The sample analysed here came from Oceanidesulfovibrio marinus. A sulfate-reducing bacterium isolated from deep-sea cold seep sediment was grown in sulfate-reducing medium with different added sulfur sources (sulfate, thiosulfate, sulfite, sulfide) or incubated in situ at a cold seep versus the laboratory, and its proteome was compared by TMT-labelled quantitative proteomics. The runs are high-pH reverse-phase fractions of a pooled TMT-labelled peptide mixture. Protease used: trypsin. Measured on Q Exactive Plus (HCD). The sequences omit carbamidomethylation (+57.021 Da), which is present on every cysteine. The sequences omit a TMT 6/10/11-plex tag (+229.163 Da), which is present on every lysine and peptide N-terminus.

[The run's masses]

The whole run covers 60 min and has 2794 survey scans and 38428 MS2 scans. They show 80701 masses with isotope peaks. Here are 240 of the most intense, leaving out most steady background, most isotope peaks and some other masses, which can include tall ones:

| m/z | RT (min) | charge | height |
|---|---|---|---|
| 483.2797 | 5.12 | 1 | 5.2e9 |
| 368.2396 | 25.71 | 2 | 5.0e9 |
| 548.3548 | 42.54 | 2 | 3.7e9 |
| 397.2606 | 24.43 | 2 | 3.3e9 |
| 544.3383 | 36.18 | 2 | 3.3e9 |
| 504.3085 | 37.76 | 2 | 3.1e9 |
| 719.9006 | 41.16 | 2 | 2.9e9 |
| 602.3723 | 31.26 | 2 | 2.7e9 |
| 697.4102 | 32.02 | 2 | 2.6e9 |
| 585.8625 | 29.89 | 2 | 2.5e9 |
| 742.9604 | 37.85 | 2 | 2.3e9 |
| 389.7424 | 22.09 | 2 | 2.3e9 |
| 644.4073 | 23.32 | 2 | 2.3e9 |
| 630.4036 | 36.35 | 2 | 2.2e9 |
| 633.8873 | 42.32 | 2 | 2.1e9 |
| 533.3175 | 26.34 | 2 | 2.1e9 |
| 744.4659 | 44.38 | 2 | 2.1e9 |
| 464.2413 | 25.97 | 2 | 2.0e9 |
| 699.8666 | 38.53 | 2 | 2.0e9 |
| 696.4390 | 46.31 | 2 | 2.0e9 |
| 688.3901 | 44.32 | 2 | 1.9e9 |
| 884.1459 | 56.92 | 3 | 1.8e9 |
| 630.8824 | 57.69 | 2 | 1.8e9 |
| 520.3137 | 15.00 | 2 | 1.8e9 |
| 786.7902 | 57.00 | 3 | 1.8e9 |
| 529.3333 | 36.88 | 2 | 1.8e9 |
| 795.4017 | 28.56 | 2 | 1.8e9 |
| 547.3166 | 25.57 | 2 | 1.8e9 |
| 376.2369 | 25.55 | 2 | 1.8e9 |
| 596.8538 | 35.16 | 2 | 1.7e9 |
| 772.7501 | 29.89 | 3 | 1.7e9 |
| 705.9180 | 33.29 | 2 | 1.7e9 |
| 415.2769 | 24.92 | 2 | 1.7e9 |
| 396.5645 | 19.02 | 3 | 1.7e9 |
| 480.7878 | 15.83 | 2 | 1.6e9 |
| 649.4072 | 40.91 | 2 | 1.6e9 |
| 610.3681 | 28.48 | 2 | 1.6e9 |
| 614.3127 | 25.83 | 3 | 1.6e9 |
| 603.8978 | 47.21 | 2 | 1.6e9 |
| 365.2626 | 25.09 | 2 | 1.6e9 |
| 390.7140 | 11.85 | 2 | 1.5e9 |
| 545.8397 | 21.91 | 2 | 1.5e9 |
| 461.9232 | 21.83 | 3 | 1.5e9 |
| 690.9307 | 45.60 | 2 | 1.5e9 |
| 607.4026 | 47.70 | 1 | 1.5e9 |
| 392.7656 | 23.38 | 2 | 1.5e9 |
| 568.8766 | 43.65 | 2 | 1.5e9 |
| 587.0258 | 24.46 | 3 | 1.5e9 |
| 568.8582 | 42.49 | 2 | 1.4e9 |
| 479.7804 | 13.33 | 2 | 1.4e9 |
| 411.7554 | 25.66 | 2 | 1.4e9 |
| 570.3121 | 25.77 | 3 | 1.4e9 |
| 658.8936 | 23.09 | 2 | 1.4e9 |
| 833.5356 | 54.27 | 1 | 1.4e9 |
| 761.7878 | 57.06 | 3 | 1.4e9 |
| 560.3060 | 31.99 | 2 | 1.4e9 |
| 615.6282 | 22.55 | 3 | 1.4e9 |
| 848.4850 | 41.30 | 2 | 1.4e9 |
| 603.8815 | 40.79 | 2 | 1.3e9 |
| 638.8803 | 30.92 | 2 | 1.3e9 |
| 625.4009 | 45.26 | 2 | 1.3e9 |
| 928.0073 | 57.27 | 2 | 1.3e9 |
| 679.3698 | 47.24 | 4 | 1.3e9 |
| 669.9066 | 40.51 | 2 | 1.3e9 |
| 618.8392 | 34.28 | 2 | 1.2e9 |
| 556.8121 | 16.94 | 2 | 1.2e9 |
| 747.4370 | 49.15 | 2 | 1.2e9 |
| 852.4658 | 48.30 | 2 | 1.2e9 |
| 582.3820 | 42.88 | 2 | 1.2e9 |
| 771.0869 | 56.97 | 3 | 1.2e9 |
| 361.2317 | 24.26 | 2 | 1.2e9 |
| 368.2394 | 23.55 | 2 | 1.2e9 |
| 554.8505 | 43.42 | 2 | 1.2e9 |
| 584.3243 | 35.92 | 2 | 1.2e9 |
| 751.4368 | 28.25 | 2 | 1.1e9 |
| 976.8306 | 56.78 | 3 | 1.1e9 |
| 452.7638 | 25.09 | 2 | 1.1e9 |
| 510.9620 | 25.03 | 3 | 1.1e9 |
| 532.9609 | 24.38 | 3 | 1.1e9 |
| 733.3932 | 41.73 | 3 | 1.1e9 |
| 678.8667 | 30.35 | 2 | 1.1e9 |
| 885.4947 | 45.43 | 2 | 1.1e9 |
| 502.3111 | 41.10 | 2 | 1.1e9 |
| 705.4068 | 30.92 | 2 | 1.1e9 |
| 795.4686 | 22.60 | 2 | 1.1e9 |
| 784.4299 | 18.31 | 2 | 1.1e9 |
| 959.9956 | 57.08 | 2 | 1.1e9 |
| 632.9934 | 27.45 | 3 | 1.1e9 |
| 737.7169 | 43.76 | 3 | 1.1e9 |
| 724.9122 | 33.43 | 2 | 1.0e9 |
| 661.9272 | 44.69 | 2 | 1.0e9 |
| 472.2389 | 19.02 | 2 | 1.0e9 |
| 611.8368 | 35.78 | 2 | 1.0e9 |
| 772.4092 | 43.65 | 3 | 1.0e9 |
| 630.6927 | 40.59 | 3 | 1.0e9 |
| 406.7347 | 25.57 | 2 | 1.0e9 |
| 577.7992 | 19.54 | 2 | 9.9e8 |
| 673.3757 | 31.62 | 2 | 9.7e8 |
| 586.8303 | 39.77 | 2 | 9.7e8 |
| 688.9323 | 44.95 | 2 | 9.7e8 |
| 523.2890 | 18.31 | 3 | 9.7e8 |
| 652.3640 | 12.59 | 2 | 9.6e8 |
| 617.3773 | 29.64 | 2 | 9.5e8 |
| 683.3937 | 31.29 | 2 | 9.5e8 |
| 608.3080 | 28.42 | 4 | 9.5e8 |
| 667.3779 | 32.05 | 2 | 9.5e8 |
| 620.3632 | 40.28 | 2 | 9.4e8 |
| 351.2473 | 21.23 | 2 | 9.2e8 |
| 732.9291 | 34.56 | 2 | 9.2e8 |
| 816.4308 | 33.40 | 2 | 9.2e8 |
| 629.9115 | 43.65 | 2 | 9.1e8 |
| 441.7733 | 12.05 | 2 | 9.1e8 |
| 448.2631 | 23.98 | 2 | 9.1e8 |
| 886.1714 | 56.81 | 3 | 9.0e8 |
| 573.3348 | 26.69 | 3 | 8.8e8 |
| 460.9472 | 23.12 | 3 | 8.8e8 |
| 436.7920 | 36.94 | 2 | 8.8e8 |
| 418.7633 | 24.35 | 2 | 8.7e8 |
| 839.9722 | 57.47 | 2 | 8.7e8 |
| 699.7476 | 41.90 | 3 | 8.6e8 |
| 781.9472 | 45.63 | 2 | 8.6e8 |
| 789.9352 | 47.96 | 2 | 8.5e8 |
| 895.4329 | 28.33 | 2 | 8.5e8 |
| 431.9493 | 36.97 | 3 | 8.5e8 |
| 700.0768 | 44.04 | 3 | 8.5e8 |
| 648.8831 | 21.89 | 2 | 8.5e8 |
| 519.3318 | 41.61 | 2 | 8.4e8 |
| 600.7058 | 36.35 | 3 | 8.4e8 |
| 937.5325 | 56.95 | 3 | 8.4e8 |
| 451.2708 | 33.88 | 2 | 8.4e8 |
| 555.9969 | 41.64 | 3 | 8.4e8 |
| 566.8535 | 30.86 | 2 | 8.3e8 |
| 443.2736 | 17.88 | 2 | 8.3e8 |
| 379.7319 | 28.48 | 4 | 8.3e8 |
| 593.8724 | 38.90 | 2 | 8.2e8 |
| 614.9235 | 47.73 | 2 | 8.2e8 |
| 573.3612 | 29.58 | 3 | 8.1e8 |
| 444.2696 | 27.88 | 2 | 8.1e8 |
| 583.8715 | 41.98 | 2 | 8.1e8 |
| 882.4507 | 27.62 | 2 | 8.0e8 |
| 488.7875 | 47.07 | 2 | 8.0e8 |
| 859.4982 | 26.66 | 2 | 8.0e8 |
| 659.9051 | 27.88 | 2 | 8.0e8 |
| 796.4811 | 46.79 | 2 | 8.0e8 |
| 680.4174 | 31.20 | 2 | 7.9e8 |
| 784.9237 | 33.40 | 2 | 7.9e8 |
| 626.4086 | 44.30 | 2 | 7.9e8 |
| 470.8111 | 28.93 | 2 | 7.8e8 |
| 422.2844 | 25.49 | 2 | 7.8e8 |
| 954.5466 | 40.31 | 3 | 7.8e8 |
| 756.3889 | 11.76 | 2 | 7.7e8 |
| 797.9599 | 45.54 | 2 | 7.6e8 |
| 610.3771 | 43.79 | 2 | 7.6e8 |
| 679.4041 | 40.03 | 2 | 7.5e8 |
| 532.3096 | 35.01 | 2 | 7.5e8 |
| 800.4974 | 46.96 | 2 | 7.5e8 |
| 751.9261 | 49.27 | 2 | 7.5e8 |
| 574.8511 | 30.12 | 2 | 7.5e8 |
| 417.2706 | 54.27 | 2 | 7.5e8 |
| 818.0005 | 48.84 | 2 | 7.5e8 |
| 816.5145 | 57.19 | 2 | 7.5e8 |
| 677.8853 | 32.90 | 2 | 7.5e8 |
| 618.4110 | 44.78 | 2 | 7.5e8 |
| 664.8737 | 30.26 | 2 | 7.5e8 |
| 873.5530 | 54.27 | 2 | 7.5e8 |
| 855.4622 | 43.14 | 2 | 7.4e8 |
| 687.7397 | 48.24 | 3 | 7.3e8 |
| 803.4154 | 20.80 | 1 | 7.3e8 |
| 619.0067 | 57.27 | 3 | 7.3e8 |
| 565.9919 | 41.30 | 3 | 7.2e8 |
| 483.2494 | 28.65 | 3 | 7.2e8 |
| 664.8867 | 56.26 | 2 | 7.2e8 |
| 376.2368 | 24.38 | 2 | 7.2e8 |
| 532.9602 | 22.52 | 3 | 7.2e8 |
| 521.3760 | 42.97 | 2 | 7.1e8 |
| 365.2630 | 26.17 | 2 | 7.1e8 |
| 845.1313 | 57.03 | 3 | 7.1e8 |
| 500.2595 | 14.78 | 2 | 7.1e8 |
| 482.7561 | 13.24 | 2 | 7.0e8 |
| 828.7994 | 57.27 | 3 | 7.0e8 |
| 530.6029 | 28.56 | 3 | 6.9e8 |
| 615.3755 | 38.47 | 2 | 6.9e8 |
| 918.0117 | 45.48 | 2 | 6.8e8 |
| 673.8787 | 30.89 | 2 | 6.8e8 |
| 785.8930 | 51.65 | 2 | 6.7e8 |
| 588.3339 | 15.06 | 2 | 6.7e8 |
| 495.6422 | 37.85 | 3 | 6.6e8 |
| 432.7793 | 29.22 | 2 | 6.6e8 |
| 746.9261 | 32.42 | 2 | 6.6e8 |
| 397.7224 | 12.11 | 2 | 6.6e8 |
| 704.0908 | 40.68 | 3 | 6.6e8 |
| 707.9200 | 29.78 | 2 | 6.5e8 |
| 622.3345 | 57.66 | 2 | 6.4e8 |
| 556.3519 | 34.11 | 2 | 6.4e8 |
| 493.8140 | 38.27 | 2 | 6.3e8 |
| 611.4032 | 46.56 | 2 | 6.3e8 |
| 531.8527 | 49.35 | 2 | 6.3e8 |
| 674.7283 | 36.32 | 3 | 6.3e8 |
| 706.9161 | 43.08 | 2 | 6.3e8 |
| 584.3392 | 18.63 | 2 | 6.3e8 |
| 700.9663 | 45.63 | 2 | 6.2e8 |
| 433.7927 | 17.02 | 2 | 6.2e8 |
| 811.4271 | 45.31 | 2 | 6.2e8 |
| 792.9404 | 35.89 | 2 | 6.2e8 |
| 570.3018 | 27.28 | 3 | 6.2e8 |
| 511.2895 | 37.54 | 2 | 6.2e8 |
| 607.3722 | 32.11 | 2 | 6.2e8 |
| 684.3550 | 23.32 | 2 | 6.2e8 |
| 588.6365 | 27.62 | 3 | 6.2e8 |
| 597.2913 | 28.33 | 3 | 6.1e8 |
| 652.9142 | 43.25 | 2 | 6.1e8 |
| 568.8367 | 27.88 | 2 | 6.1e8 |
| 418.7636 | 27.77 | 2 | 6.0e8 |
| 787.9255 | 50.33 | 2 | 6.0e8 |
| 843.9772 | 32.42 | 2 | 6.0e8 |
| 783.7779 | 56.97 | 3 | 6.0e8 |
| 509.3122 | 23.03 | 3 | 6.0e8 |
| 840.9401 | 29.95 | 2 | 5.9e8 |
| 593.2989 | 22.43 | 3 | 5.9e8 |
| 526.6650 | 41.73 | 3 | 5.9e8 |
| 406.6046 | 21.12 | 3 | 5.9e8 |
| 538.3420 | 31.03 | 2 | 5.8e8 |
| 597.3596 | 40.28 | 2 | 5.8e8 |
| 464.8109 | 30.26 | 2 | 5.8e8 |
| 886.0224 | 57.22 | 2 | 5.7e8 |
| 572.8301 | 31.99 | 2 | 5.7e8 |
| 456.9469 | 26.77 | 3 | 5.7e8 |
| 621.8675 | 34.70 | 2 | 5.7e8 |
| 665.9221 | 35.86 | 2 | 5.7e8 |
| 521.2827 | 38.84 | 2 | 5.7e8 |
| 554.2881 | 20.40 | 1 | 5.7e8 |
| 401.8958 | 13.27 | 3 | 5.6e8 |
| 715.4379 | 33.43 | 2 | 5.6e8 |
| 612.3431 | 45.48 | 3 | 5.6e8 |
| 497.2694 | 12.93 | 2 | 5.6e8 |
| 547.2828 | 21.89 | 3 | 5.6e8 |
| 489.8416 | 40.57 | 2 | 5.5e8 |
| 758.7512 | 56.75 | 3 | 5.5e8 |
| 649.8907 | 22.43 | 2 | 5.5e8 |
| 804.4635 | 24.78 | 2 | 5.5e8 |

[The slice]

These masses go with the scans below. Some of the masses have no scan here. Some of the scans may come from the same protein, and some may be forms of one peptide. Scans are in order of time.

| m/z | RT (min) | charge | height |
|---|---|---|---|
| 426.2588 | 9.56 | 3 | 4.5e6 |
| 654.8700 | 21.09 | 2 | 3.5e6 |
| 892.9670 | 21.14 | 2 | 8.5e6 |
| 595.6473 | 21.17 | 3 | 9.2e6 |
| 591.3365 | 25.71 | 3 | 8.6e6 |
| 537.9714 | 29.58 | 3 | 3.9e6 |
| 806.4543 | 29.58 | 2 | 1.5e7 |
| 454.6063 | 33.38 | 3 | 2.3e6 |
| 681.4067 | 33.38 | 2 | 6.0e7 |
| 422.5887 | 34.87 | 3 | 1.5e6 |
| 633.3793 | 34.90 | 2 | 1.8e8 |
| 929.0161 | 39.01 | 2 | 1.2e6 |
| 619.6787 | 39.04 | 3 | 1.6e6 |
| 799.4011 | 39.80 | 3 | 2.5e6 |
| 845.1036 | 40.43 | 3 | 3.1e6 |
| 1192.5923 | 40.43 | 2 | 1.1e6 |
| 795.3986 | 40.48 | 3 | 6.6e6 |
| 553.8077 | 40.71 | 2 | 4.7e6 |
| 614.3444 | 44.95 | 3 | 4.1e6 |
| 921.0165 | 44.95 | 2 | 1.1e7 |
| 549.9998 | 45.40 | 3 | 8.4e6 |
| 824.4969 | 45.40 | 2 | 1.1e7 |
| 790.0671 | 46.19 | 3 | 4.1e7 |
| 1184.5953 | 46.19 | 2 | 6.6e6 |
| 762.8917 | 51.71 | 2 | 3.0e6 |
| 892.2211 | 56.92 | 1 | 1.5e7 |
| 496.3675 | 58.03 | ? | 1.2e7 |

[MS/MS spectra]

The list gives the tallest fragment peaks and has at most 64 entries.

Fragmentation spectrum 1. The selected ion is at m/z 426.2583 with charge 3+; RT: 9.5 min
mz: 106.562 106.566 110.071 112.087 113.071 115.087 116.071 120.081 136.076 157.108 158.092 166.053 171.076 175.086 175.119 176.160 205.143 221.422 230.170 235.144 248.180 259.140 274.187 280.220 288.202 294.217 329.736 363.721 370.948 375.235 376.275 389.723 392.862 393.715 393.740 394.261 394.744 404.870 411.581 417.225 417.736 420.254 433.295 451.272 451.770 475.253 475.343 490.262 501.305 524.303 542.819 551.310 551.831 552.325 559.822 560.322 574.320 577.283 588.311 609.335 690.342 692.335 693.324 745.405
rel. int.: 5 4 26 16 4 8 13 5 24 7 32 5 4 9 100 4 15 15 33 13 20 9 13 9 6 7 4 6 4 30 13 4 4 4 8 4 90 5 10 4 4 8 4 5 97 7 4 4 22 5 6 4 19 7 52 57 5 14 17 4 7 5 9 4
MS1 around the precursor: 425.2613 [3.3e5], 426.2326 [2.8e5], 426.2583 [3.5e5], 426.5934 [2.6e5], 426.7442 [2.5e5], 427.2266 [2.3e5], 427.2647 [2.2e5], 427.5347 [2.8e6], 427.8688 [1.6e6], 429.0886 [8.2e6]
Possible sequences: {"KAEDVTR": "80%"}
Peak assignments: y1 = 175.12, y3 = 375.24, y4 = 490.26, y6 = 690.34, b1 2+ = 294.22, b2 2+ = 329.74, b3 2+ = 394.26, b4 2+ = 451.77, b5 2+ = 501.31, b6 2+ = 551.83, y1-H2O = 157.11, y1-NH3 = 158.09, y2-NH3 = 259.14, b6-H2O 2+ = 542.82, precursor-H2O 3+ = 420.25, imm R-NH3 = 112.09, whole tag = 230.17

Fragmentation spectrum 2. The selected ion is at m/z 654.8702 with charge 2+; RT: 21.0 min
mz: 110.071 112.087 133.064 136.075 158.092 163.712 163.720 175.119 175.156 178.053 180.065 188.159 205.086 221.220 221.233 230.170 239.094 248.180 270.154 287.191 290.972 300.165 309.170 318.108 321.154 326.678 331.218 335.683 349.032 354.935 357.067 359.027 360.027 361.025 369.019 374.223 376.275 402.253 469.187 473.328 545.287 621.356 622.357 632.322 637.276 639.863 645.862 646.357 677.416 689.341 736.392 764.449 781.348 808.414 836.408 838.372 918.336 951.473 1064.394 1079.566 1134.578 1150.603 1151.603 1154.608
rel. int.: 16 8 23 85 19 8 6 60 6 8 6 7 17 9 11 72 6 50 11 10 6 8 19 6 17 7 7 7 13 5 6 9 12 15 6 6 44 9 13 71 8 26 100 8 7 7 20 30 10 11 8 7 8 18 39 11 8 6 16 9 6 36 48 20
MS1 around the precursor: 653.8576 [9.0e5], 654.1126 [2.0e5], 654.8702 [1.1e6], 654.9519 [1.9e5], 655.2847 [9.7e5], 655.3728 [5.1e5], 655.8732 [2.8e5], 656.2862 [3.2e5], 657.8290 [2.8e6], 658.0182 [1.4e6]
Possible sequences: {"GSGNSGFPK": "99%"}
Peak assignments: y1 = 376.28, y2 = 473.33, y4 = 677.42, y5 = 764.45, b1 = 287.19, b2 = 374.22, b4 = 545.29, b5 = 632.32, b6 = 689.34, b7 = 836.41, a7 = 808.41, precursor-H2O 2+ = 645.86, precursor-NH3 2+ = 646.36, whole tag = 230.17

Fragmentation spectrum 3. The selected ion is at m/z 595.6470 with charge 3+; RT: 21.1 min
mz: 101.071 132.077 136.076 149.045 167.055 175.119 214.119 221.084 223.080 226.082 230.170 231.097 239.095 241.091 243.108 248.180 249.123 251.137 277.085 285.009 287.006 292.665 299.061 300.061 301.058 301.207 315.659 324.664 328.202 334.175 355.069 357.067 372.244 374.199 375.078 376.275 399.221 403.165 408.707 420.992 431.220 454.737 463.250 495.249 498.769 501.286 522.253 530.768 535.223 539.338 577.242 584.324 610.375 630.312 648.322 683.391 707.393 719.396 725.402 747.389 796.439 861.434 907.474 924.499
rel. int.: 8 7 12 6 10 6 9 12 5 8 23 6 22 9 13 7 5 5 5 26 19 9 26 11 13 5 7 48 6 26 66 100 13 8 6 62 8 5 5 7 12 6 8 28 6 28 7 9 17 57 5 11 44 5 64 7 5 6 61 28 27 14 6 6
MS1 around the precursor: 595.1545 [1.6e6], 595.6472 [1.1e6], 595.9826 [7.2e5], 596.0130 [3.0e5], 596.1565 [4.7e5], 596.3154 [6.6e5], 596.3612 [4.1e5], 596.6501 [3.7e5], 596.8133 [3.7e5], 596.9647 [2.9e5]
Possible sequences: {"AAEM[Oxidation]VNQADAYK": "99%"}
Peak assignments: y1 = 376.28, y2 = 539.34, y3 = 610.38, y4 = 725.40, y5 = 796.44, y6 = 924.50, b1 = 301.21, b2 = 372.24, b3 = 501.29, b4 = 648.32, b5 = 747.39, b6 = 861.43, y4-H2O = 707.39, y6-NH3 = 907.47, b4-CH4SO = 584.32, b4-H2O = 630.31, b5-CH4SO = 683.39, a5 = 719.40, imm Q = 101.07, imm Y = 136.08, whole tag = 230.17

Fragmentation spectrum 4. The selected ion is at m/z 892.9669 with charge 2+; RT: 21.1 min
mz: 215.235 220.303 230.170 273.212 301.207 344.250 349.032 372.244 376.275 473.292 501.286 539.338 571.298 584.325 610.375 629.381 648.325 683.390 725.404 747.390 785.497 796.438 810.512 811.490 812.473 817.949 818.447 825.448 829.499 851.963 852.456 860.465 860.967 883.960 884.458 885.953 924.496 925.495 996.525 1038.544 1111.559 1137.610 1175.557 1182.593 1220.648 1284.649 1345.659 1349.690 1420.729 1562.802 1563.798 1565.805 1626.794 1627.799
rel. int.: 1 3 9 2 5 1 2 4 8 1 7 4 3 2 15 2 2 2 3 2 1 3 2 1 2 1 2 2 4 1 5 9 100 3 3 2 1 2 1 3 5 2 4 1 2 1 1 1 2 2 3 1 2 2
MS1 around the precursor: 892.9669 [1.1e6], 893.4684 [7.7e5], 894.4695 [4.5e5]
The same neutral mass as scan 3, at another charge and at about the same time. Recurring here: scan 3's b4, b5, y1, y2, y3, y4, y5 and y6.
Possible sequences: {"AAEM[Oxidation]VNQADAYK": "99%"}
Peak assignments: y1 = 376.28, y2 = 539.34, y3 = 610.38, y4 = 725.40, y5 = 796.44, y6 = 924.50, y7 = 1038.54, y8 = 1137.61, y9 = 1284.65, b1 = 301.21, b2 = 372.24, b3 = 501.29, b4 = 648.33, b5 = 747.39, b9 = 1175.56, y9-CH4SO = 1220.65, y10-CH4SO = 1349.69, y11-CH4SO = 1420.73, b4-CH4SO = 584.33, b5-CH4SO = 683.39, b7-CH4SO = 925.50, b8-CH4SO = 996.53, b9-CH4SO = 1111.56, b10-CH4SO = 1182.59, b11-CH4SO = 1345.66, a1 = 273.21, a2 = 344.25, a3 = 473.29, precursor-CH4SO 2+ = 860.97, precursor-H2O 2+ = 883.96, precursor-NH3 2+ = 884.46, whole tag = 230.17

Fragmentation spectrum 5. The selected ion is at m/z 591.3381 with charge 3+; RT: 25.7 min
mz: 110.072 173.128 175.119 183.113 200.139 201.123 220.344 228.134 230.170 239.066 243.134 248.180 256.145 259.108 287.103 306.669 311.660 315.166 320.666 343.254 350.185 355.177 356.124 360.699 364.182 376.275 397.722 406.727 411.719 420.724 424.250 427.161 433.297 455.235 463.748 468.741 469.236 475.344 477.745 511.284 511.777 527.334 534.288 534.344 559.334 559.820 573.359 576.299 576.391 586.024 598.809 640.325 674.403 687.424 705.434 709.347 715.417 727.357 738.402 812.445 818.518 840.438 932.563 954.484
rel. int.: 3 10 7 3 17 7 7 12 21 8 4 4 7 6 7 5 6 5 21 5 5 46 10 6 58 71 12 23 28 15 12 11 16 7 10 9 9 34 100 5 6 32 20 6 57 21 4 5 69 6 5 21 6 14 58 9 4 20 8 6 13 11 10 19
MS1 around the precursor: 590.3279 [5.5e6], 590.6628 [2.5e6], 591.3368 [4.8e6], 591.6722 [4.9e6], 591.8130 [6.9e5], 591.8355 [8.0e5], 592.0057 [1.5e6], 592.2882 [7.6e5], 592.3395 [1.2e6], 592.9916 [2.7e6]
Possible sequences: {"GHSESINIETVK": "99%"}
Peak assignments: y1 = 376.28, y2 = 475.34, y3 = 576.39, y4 = 705.43, y5 = 818.52, y6 = 932.56, b2 = 424.25, b3 = 511.28, b3 2+ = 256.15, b4 = 640.33, b4 2+ = 320.67, b5 = 727.36, b5 2+ = 364.18, b6 = 840.44, b6 2+ = 420.72, b7 = 954.48, b7 2+ = 477.75, b8 2+ = 534.29, b9 2+ = 598.81, y4-H2O = 687.42, b4-H2O 2+ = 311.66, b5-H2O = 709.35, b5-H2O 2+ = 355.18, b6-H2O 2+ = 411.72, b7-H2O 2+ = 468.74, b7-NH3 2+ = 469.24, a6 = 812.45, int SI-CO = 173.13, int SI-H2O = 183.11, int IN-CO = 200.14, int SI = 201.12, int IN = 228.13, int IE = 243.13, int SIN = 315.17, imm H = 110.07, whole tag = 230.17

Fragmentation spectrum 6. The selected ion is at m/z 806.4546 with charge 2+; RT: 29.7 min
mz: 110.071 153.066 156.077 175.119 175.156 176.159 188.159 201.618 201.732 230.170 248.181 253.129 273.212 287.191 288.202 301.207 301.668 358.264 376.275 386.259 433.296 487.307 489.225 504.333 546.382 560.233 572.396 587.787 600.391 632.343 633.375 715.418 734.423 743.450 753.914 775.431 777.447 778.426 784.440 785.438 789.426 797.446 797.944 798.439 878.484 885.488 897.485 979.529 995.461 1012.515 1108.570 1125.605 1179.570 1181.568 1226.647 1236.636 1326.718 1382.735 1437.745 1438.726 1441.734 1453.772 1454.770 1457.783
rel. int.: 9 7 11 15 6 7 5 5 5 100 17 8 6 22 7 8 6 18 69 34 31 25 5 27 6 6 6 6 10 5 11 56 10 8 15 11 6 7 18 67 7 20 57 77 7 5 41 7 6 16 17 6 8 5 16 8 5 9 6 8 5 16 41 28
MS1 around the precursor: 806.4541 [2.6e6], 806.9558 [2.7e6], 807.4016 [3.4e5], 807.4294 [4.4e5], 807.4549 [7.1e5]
Possible sequences: {"GVTIDYTEQK": "99%"}
Peak assignments: y1 = 376.28, y2 = 504.33, y3 = 633.38, y4 = 734.42, y5 = 897.49, y6 = 1012.52, y7 = 1125.61, y8 = 1226.65, b1 = 287.19, b2 = 386.26, b3 = 487.31, b4 = 600.39, b5 = 715.42, b6 = 878.48, b7 = 979.53, b8 = 1108.57, b9 = 1236.64, a2 = 358.26, a4 = 572.40, precursor-H2O 2+ = 797.45, precursor-NH3 2+ = 797.94, whole tag = 230.17, precursor-NH3 2+ isotope = 798.44

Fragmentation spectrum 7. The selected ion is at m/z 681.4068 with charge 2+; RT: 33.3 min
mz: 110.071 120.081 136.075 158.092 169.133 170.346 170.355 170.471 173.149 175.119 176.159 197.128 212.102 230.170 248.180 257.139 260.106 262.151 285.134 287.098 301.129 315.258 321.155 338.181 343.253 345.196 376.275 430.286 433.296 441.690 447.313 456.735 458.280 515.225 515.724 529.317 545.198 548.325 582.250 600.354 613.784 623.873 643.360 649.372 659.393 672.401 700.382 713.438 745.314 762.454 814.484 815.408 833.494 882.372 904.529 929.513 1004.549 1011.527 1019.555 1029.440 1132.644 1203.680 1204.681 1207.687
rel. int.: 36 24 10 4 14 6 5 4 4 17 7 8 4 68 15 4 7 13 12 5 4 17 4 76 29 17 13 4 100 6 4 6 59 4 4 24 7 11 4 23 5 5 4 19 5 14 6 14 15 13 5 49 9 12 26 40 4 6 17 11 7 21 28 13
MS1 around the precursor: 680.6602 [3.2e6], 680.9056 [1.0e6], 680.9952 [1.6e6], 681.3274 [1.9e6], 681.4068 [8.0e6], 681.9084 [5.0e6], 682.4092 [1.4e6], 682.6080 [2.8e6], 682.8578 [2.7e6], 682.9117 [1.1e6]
Possible sequences: {"IDAALTDGK": "99%"}
Peak assignments: y1 = 376.28, y2 = 433.30, y3 = 548.33, y4 = 649.37, y5 = 762.45, y6 = 833.49, y7 = 904.53, y8 = 1019.56, b1 = 343.25, b2 = 458.28, b3 = 529.32, b4 = 600.35, b5 = 713.44, b6 = 814.48, b7 = 929.51, a1 = 315.26, a2 = 430.29, precursor-H2O 2+ = 672.40, whole tag = 230.17
Another precursor seems to contribute: DIAGGGDPVFHYEDYR (3+), giving y1 = 175.12, y2 = 338.18, y4 = 582.25, b5 = 643.36, b6 = 700.38, y5 = 745.31, b7 = 815.41, y6 = 882.37, b9 = 1011.53, y7 = 1029.44

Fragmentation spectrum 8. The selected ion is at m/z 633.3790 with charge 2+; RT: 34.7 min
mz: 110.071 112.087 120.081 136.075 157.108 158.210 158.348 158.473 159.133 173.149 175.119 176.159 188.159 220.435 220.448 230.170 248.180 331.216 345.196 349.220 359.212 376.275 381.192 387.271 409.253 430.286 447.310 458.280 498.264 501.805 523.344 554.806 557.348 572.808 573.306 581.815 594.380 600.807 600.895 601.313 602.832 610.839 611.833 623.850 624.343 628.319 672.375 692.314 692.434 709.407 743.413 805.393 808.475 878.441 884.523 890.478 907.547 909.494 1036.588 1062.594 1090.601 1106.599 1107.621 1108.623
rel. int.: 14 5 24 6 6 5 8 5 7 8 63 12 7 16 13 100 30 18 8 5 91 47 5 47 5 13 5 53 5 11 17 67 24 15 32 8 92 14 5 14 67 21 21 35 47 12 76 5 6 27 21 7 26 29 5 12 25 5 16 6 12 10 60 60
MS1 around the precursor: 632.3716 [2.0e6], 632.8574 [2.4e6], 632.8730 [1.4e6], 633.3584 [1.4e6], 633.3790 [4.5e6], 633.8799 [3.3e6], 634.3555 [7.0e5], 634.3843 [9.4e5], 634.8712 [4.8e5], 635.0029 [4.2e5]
Possible sequences: {"EVVDAFK": "99%"}
Peak assignments: y1 = 376.28, y2 = 523.34, y3 = 594.38, y4 = 709.41, y5 = 808.48, y6 = 907.55, b1 = 359.21, b2 = 458.28, b3 = 557.35, b4 = 672.38, b5 = 743.41, b6 = 890.48, a1 = 331.22, a2 = 430.29, imm F = 120.08, whole tag = 230.17

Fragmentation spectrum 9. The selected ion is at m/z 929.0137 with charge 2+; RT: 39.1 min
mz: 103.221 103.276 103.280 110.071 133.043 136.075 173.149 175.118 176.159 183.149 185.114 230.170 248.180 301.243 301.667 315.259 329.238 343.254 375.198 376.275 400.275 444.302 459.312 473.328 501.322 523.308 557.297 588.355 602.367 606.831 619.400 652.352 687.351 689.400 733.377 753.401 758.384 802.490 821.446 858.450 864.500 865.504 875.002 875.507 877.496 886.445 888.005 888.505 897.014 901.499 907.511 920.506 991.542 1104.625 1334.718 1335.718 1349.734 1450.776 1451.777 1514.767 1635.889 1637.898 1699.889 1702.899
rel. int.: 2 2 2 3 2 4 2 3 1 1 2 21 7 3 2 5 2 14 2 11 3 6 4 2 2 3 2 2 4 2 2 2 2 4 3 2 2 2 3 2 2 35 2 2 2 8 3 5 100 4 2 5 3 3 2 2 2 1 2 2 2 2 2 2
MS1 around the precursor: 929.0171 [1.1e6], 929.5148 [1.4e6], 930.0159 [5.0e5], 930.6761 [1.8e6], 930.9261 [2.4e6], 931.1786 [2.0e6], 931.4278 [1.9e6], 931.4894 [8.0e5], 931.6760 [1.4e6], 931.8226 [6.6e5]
Possible sequences: {"ITGTFQNITEM[Oxidation]K": "99%"}
Peak assignments: y1 = 376.28, y2 = 523.31, y3 = 652.35, y4 = 753.40, y11 = 1514.77, b1 = 343.25, b2 = 444.30, b3 = 501.32, b4 = 602.37, b6 = 877.50, b7 = 991.54, b8 = 1104.63, b10 = 1334.72, y2-CH4SO = 459.31, y3-CH4SO = 588.36, y4-CH4SO = 689.40, y5-CH4SO = 802.49, y11-CH4SO = 1450.78, a1 = 315.26, a3 = 473.33, precursor-CH4SO 2+ = 897.01, precursor-NH3 2+ = 920.51, whole tag = 230.17, b10 isotope = 1335.72, y11-CH4SO isotope = 1451.78

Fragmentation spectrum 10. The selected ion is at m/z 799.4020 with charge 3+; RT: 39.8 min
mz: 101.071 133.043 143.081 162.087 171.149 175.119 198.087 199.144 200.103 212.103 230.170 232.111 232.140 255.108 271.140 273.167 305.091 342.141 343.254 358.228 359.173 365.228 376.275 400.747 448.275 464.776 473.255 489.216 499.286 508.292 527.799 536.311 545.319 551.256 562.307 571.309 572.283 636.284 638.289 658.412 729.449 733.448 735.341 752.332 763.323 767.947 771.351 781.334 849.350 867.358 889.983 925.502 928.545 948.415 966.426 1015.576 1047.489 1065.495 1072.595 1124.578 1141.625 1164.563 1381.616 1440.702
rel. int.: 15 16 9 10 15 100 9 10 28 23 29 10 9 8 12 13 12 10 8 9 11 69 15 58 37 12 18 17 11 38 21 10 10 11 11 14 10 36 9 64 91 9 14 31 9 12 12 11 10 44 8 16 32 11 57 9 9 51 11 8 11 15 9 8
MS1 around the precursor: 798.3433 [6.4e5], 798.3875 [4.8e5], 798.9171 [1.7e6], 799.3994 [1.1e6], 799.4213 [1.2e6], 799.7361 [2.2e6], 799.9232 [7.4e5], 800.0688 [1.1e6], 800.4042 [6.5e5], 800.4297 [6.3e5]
Possible sequences: {"FAPIAAQSGCVVVDNSSAW[Dioxidation]R": "85%"}
Peak assignments: y1 = 175.12, y4 = 551.26, y5 = 638.29, y6 = 752.33, y7 = 867.36, y8 = 966.43, y9 = 1065.50, y10 = 1164.56, y12 = 1381.62, b2 = 448.28, b4 = 658.41, b5 = 729.45, b7 = 928.55, b8 = 1015.58, b9 = 1072.60, y7-H2O = 849.35, y8-H2O = 948.42, y9-H2O = 1047.49, int AA = 143.08, int VV-CO = 171.15, int VV = 199.14, int AQ = 200.10, int AAQ = 271.14, int SGC = 305.09, int CVV = 359.17, imm Q = 101.07, imm C(cam) = 133.04, whole tag = 230.17

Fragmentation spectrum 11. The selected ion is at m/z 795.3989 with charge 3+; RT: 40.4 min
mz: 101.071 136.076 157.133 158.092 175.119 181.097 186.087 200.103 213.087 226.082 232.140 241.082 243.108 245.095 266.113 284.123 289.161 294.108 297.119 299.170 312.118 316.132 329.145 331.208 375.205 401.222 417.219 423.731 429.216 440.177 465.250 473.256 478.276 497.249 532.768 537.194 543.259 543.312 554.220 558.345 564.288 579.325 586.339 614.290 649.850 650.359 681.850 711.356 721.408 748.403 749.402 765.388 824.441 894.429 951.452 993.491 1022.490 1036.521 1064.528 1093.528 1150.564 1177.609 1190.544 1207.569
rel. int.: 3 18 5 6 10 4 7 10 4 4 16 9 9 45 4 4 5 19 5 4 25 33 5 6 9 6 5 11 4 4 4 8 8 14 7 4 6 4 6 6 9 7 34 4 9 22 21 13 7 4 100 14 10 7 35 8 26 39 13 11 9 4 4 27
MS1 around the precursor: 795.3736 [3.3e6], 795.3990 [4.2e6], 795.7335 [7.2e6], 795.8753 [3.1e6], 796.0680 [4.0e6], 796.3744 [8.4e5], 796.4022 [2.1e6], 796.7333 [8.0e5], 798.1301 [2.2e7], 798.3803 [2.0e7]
Possible sequences: {"ENIYPM[Oxidation]AINAAGEDATFVGR": "99%"}
Peak assignments: y1 = 175.12, y2 = 232.14, y3 = 331.21, y4 = 478.28, y5 = 579.33, y6 = 650.36, y7 = 765.39, y8 = 894.43, y9 = 951.45, y10 = 1022.49, y11 = 1093.53, y12 = 1207.57, b2 = 473.26, b3 = 586.34, b4 = 749.40, b6 = 993.49, b7 = 1064.53, b8 = 1177.61, y1-NH3 = 158.09, y12-NH3 = 1190.54, a3 = 558.35, a4 = 721.41, int NA = 186.09, int AAG = 200.10, int PM[Oxidation] = 245.10, int AIN = 299.17, int PM[Oxidation]A = 316.13, int AAGE = 329.15, int PM[Oxidation]AI = 429.22, int PM[Oxidation]AIN = 543.26, imm Y = 136.08

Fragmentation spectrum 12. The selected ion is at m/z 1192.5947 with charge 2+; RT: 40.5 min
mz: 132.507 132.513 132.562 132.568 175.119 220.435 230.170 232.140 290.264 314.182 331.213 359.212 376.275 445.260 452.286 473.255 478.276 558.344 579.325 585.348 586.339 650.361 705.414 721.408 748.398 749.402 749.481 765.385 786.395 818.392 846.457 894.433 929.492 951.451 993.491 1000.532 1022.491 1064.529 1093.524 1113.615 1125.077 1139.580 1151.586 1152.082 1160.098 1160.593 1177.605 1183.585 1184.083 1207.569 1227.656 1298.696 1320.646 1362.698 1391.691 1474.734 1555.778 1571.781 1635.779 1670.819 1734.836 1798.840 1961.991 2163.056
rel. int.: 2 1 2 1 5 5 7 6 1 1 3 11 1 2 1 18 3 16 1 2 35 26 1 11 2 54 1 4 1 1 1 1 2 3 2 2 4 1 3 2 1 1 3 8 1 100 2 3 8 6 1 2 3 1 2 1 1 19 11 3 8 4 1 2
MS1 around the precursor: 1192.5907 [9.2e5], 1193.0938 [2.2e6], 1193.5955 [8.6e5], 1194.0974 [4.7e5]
Same neutral mass as scan 11, in a different charge state and at about the same time. The peaks in common include scan 11's y5, y6, y7, y8, y9, y10, y11 and y12.
Possible sequences: {"ENIYPM[Oxidation]AINAAGEDATFVGR": "99%"}
Peak assignments: y1 = 175.12, y2 = 232.14, y4 = 478.28, y5 = 579.33, y6 = 650.36, y7 = 765.39, y8 = 894.43, y9 = 951.45, y10 = 1022.49, y11 = 1093.52, y12 = 1207.57, y13 = 1320.65, y14 = 1391.69, y16 = 1635.78, y16 2+ = 818.39, y17 = 1798.84, b1 = 359.21, b2 = 473.26, b3 = 586.34, b4 = 749.40, b5 = 846.46, b6 = 993.49, b7 = 1064.53, b8 = 1177.61, b10 = 1362.70, y3-NH3 = 314.18, y15-CH4SO = 1474.73, y16-CH4SO = 1571.78, y16-CH4SO 2+ = 786.40, y17-CH4SO = 1734.84, b6-CH4SO = 929.49, b7-CH4SO = 1000.53, b8-CH4SO = 1113.62, b8-NH3 = 1160.59, b9-CH4SO = 1227.66, b10-CH4SO = 1298.70, b14-CH4SO = 1670.82, a2 = 445.26, a3 = 558.34, a4 = 721.41, precursor-H2O 2+ = 1183.59, precursor-NH3 2+ = 1184.08, whole tag = 230.17

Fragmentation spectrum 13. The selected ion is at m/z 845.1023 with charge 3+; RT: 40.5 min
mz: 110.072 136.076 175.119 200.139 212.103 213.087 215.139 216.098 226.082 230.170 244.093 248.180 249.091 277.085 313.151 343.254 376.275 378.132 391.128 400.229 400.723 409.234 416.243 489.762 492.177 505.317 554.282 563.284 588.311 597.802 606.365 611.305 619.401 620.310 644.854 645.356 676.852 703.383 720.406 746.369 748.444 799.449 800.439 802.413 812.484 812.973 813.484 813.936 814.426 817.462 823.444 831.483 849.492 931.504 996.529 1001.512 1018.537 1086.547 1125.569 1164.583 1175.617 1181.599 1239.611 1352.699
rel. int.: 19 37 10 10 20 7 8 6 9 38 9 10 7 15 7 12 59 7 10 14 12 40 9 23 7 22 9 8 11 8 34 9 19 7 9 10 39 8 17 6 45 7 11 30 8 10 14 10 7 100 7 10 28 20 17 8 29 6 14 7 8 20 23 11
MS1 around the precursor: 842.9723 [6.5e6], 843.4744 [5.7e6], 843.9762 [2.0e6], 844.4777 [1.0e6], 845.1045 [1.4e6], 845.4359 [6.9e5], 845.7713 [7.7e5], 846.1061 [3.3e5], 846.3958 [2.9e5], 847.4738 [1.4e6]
Possible sequences: {"LYLETM[Oxidation]ENIYSNPNTEK": "99%"}
Peak assignments: y1 = 376.28, y2 = 505.32, y3 = 606.37, y4 = 720.41, y5 = 817.46, y5 2+ = 409.23, y6 = 931.50, y7 = 1018.54, y8 = 1181.60, b1 = 343.25, b3 = 619.40, b4 = 748.44, b5 = 849.49, b6 = 996.53, b7 = 1125.57, b8 = 1239.61, b9 = 1352.70, y4-NH3 = 703.38, y5-H2O = 799.45, y5-NH3 = 800.44, y5-H2O 2+ = 400.23, y5-NH3 2+ = 400.72, y7-NH3 = 1001.51, y8-NH3 = 1164.58, b5-H2O = 831.48, b8-CH4SO = 1175.62, int NP = 212.10, int NT = 216.10, int EN-H2O = 226.08, int EN = 244.09, int TM[Oxidation] = 249.09, int M[Oxidation]E = 277.09, int PNT = 313.15, int ETM[Oxidation] = 378.13, int M[Oxidation]EN = 391.13, int TM[Oxidation]EN = 492.18, imm Y = 136.08, whole tag = 230.17

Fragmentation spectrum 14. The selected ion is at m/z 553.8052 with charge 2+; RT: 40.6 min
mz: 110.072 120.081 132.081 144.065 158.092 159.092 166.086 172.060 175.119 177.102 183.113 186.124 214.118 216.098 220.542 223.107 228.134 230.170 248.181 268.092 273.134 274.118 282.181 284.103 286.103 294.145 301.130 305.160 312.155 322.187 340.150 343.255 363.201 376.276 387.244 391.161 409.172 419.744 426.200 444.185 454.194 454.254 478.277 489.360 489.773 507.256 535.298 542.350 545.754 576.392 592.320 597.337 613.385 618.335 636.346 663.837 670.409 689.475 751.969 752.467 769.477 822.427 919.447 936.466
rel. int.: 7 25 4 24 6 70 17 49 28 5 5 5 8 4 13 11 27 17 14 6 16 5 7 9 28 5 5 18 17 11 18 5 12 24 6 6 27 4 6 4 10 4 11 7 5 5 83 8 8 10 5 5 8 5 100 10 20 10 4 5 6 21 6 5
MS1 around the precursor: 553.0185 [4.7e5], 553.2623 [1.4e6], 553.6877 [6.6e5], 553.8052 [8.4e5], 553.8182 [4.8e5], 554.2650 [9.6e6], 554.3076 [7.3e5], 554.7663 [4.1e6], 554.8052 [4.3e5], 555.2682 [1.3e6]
Possible sequences: {"IQAAGVDGF": "90%"}
Peak assignments: y1 = 166.09, y2 = 223.11, b1 = 343.26, b3 = 542.35, b4 = 613.39, b5 = 670.41, b6 = 769.48, imm F = 120.08, whole tag = 230.17

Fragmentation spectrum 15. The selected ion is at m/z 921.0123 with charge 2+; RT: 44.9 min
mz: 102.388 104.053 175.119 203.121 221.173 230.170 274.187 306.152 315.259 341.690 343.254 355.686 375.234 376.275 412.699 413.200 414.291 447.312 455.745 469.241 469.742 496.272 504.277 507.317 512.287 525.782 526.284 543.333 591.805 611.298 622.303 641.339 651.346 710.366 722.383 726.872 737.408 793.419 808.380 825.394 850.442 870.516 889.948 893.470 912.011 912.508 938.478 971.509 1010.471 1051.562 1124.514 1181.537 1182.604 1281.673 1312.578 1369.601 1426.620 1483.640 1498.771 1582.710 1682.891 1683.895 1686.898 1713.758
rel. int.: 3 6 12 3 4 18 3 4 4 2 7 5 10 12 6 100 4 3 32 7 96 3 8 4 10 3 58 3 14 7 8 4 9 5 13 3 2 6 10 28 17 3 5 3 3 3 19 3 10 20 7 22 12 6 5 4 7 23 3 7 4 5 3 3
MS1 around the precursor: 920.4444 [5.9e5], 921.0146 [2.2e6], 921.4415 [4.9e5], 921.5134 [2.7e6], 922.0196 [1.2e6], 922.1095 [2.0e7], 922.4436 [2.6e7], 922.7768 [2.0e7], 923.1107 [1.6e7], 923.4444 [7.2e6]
Compared with scan 9, this peptide measures about 16.00 Da lighter. Shared peaks include scan 9's b1 and y1. Moved by the same mass: that scan's y2 to 507.32, y4 to 737.41, y11 to 1498.77.
Possible sequences: {"ITGTFQNITEMK": "90%"}
Peak assignments: y1 = 376.28, y2 = 507.32, y4 = 737.41, y11 = 1498.77, b1 = 343.25, a1 = 315.26, precursor-H2O 2+ = 912.01, precursor-NH3 2+ = 912.51, imm M = 104.05, whole tag = 230.17

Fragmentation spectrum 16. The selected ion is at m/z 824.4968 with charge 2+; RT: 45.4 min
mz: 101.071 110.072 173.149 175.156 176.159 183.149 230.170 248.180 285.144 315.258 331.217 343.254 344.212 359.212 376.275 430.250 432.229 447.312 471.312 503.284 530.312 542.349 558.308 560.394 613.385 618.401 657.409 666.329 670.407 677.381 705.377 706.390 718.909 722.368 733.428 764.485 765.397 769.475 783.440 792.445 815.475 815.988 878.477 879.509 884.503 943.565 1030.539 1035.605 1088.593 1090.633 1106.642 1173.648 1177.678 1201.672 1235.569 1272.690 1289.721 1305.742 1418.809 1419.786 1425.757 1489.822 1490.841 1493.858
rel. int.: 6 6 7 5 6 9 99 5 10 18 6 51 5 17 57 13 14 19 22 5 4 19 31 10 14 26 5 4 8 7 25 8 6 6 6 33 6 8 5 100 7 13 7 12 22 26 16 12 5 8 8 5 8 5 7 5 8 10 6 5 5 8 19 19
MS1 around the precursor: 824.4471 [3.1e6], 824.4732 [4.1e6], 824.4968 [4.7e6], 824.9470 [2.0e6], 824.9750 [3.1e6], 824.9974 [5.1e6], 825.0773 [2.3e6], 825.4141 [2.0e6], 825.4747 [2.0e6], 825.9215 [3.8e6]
Compared with scan 14, the neutral mass is about 541.38 Da heavier. Recurring here: scan 14's b1, b3, b4, b5 and b6. Shifted by that mass: scan 14's y2 to 764.49 (y5 here).
Possible sequences: {"IQAAGVDGFLAK": "99%"}
Peak assignments: y1 = 376.28, y2 = 447.31, y3 = 560.39, y5 = 764.49, y6 = 879.51, y8 = 1035.61, y9 = 1106.64, y10 = 1177.68, y11 = 1305.74, b1 = 343.25, b2 = 471.31, b3 = 542.35, b4 = 613.39, b5 = 670.41, b6 = 769.48, b7 = 884.50, b9 = 1088.59, b10 = 1201.67, a1 = 315.26, precursor-NH3 2+ = 815.99, imm Q = 101.07, whole tag = 230.17

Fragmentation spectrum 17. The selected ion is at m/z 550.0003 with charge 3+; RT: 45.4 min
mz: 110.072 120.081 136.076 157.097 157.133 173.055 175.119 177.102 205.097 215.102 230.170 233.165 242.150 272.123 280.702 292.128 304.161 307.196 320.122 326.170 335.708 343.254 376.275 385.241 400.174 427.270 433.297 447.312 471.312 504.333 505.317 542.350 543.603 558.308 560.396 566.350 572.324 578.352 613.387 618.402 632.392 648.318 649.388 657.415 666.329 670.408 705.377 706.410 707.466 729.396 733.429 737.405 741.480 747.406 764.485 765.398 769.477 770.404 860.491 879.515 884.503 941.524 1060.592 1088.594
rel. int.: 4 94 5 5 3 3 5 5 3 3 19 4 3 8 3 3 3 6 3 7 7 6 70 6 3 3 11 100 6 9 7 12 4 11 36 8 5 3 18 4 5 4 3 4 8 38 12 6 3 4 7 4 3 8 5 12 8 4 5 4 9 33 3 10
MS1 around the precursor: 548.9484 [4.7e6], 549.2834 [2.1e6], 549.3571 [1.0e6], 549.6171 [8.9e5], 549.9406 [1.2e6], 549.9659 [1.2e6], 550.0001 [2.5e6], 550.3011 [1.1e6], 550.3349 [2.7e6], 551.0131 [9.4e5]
Same neutral mass as scan 16, in a different charge state and at about the same time. The peaks in common include scan 16's b6, b7, b9, y1, y2, y3, y5 and y6.
Possible sequences: {"IQAAGVDGFLAK": "99%"}
Peak assignments: y1 = 376.28, y2 = 447.31, y3 = 560.40, y3 2+ = 280.70, y4 = 707.47, y5 = 764.49, y6 = 879.52, b1 = 343.25, b2 = 471.31, b3 = 542.35, b4 = 613.39, b5 = 670.41, b6 = 769.48, b7 = 884.50, b8 = 941.52, b9 = 1088.59, a6 = 741.48, a9 = 1060.59, int GV = 157.10, int DG = 173.06, int GF-CO = 177.10, int GF = 205.10, int VD = 215.10, int GVD = 272.12, int DGF = 320.12, imm F = 120.08, whole tag = 230.17

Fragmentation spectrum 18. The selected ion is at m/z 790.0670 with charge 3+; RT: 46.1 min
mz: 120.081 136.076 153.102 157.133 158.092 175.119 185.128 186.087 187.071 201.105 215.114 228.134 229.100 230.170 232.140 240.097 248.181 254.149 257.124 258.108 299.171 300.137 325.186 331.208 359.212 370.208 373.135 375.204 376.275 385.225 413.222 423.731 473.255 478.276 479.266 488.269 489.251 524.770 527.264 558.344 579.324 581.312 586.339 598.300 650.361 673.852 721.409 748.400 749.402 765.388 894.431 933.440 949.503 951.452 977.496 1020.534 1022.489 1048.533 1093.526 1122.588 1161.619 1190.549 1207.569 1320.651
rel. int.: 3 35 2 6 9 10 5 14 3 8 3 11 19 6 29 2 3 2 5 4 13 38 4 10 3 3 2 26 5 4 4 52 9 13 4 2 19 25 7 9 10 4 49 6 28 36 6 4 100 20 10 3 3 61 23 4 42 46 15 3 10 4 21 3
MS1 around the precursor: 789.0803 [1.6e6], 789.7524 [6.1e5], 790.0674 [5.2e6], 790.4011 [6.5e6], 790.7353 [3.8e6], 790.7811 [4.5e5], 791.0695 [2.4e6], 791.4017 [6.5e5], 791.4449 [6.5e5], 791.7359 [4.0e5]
Relative to scan 12, the neutral mass is about 16.00 Da lighter. Recurring here: scan 12's y6, y7, y8, y9, y10, y11, y12 and y13. Moved by the same mass: scan 12's b6 to 977.50, b7 to 1048.53, b8 to 1161.62.
Possible sequences: {"ENIYPMAINAAGEDATFVGR": "99%"}
Peak assignments: y1 = 175.12, y2 = 232.14, y3 = 331.21, y4 = 478.28, y5 = 579.32, y6 = 650.36, y7 = 765.39, y8 = 894.43, y9 = 951.45, y10 = 1022.49, y11 = 1093.53, y12 = 1207.57, y13 = 1320.65, b1 = 359.21, b2 = 473.26, b3 = 586.34, b4 = 749.40, b6 = 977.50, b7 = 1048.53, b8 = 1161.62, y1-NH3 = 158.09, y2-NH3 = 215.11, y9-H2O = 933.44, y12-NH3 = 1190.55, a3 = 558.34, a4 = 721.41, a6 = 949.50, a7 = 1020.53, int AI-CO = 157.13, int AI = 185.13, int NA = 186.09, int GE = 187.07, int PM-CO = 201.11, int NI = 228.13, int PM = 229.10, int AGE-H2O = 240.10, int NAA = 257.12, int AGE = 258.11, int AIN = 299.17, int PMA = 300.14, int AINA = 370.21, int AGED = 373.14, int PMAI = 413.22, int PMAIN = 527.26, int PMAINA = 598.30, imm F = 120.08, imm Y = 136.08, whole tag = 230.17

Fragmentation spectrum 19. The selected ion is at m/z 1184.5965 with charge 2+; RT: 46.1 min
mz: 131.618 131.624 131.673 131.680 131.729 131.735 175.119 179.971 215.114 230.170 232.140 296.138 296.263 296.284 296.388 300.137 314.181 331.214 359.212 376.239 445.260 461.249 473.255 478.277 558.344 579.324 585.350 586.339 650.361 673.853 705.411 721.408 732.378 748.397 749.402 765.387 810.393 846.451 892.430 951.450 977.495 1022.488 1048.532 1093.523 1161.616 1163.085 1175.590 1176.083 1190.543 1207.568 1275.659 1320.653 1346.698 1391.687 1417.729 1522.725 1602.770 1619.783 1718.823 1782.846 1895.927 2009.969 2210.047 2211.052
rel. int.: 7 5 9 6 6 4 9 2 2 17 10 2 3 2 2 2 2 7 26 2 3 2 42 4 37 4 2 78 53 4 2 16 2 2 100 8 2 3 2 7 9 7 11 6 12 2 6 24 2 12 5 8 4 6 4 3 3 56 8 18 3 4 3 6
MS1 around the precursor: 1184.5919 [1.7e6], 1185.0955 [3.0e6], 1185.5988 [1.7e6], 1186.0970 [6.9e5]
Same neutral mass as scan 18, at another charge and at about the same time. The peaks in common include that scan's y5, y6, y7, y9, y10, y11, y12 and y13.
Possible sequences: {"ENIYPMAINAAGEDATFVGR": "99%"}
Peak assignments: y1 = 175.12, y2 = 232.14, y4 = 478.28, y5 = 579.32, y6 = 650.36, y7 = 765.39, y9 = 951.45, y10 = 1022.49, y11 = 1093.52, y12 = 1207.57, y13 = 1320.65, y14 = 1391.69, y15 = 1522.73, y16 = 1619.78, y16 2+ = 810.39, y17 = 1782.85, y18 = 1895.93, y19 = 2009.97, b1 = 359.21, b2 = 473.26, b3 = 586.34, b4 = 749.40, b5 = 846.45, b6 = 977.50, b7 = 1048.53, b8 = 1161.62, b9 = 1275.66, b10 = 1346.70, b11 = 1417.73, b14 = 1718.82, y2-NH3 = 215.11, y3-NH3 = 314.18, y4-NH3 = 461.25, y12-NH3 = 1190.54, b4-NH3 = 732.38, a2 = 445.26, a3 = 558.34, a4 = 721.41, precursor-H2O 2+ = 1175.59, precursor-NH3 2+ = 1176.08, int PMA = 300.14, whole tag = 230.17

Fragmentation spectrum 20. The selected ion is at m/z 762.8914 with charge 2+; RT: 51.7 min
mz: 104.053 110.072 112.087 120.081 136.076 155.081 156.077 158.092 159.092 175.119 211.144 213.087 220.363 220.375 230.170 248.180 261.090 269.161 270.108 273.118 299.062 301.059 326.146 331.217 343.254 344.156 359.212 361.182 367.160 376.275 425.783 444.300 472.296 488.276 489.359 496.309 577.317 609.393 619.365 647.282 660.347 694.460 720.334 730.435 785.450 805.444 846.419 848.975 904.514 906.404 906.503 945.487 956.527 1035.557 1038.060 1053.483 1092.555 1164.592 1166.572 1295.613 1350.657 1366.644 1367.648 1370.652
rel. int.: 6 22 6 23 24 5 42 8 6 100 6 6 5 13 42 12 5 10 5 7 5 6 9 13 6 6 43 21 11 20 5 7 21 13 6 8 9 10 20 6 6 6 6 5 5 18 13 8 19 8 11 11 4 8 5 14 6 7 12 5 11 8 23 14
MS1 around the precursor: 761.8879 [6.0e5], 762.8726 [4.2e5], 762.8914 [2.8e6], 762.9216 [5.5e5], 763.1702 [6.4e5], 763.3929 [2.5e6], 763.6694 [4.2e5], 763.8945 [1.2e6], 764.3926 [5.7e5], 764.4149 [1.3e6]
Possible sequences: {"EIFWVMEADR": "99%"}
Peak assignments: y1 = 175.12, y3 = 361.18, y6 = 720.33, y7 = 906.40, y8 = 1053.48, y9 = 1166.57, b1 = 359.21, b2 = 472.30, b3 = 619.37, b4 = 805.44, b5 = 904.51, b6 = 1035.56, b7 = 1164.59, b9 = 1350.66, y1-NH3 = 158.09, y2-NH3 = 273.12, y3-NH3 = 344.16, a1 = 331.22, a2 = 444.30, int ME = 261.09, imm M = 104.05, imm R-NH3 = 112.09, imm F = 120.08, imm W = 159.09, whole tag = 230.17

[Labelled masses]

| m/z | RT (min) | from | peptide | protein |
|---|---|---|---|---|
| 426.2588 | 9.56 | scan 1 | KAEDVTR (uncertain) | hflK, if the peptide is right |
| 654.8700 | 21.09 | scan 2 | GSGNSGFPK | hflK |
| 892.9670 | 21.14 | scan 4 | AAEM[Oxidation]VNQADAYK | hflK |
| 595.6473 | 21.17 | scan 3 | AAEM[Oxidation]VNQADAYK | hflK |
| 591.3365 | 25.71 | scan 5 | GHSESINIETVK | asd |
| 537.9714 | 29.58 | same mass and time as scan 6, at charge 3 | GVTIDYTEQK | histidine kinase (A0ABX6NHY2) |
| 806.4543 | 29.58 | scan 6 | GVTIDYTEQK | histidine kinase (A0ABX6NHY2) |
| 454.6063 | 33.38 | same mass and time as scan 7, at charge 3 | IDAALTDGK | hflK |
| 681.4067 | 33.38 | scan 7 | IDAALTDGK | hflK |
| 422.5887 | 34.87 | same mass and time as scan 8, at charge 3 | EVVDAFK | hflK |
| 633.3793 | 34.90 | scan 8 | EVVDAFK | hflK |
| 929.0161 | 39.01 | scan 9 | ITGTFQNITEM[Oxidation]K | histidine kinase (A0ABX6NHY2) |
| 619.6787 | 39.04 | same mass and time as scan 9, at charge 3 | ITGTFQNITEM[Oxidation]K | histidine kinase (A0ABX6NHY2) |
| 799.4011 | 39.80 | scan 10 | FAPIAAQSGCVVVDNSSAW[Dioxidation]R | asd |
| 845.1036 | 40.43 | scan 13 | LYLETM[Oxidation]ENIYSNPNTEK | hflK |
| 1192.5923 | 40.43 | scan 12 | ENIYPM[Oxidation]AINAAGEDATFVGR | asd |
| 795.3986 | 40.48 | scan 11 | ENIYPM[Oxidation]AINAAGEDATFVGR | asd |
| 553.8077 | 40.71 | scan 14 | IQAAGVDGF | histidine kinase (A0ABX6NHY2) |
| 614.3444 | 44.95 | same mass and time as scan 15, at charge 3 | ITGTFQNITEMK | histidine kinase (A0ABX6NHY2) |
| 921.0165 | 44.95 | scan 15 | ITGTFQNITEMK | histidine kinase (A0ABX6NHY2) |
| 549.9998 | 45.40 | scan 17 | IQAAGVDGFLAK | histidine kinase (A0ABX6NHY2) |
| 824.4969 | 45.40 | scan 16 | IQAAGVDGFLAK | histidine kinase (A0ABX6NHY2) |
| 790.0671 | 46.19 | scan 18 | ENIYPMAINAAGEDATFVGR | asd |
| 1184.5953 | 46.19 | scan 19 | ENIYPMAINAAGEDATFVGR | asd |
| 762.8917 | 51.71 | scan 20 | EIFWVMEADR | histidine kinase (A0ABX6NHY2) |
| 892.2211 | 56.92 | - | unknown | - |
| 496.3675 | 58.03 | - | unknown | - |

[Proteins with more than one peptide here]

- Scans 2, 3, 4, 7, 8 and 13: 5 peptides of Protein HflK (hflK, A0A6P1ZMT4). These scans cover residues 181-189, 226-232, 263-274, 306-322 and 340-348 of its 364 residues. Scan 1 may belong here too.
- Scans 5, 10, 11, 12, 18 and 19: 3 peptides of Aspartate-semialdehyde dehydrogenase (asd, A0A6P1ZPW2). These scans cover residues 83-102, 243-254 and 279-298 of its 348 residues.
- Scans 6, 9, 14, 15, 16, 17 and 20: 5 peptides of histidine kinase (E8L03_10575, A0ABX6NHY2). These scans cover residues 205-214, 372-383, 405-414 and 875-886 of its 902 residues.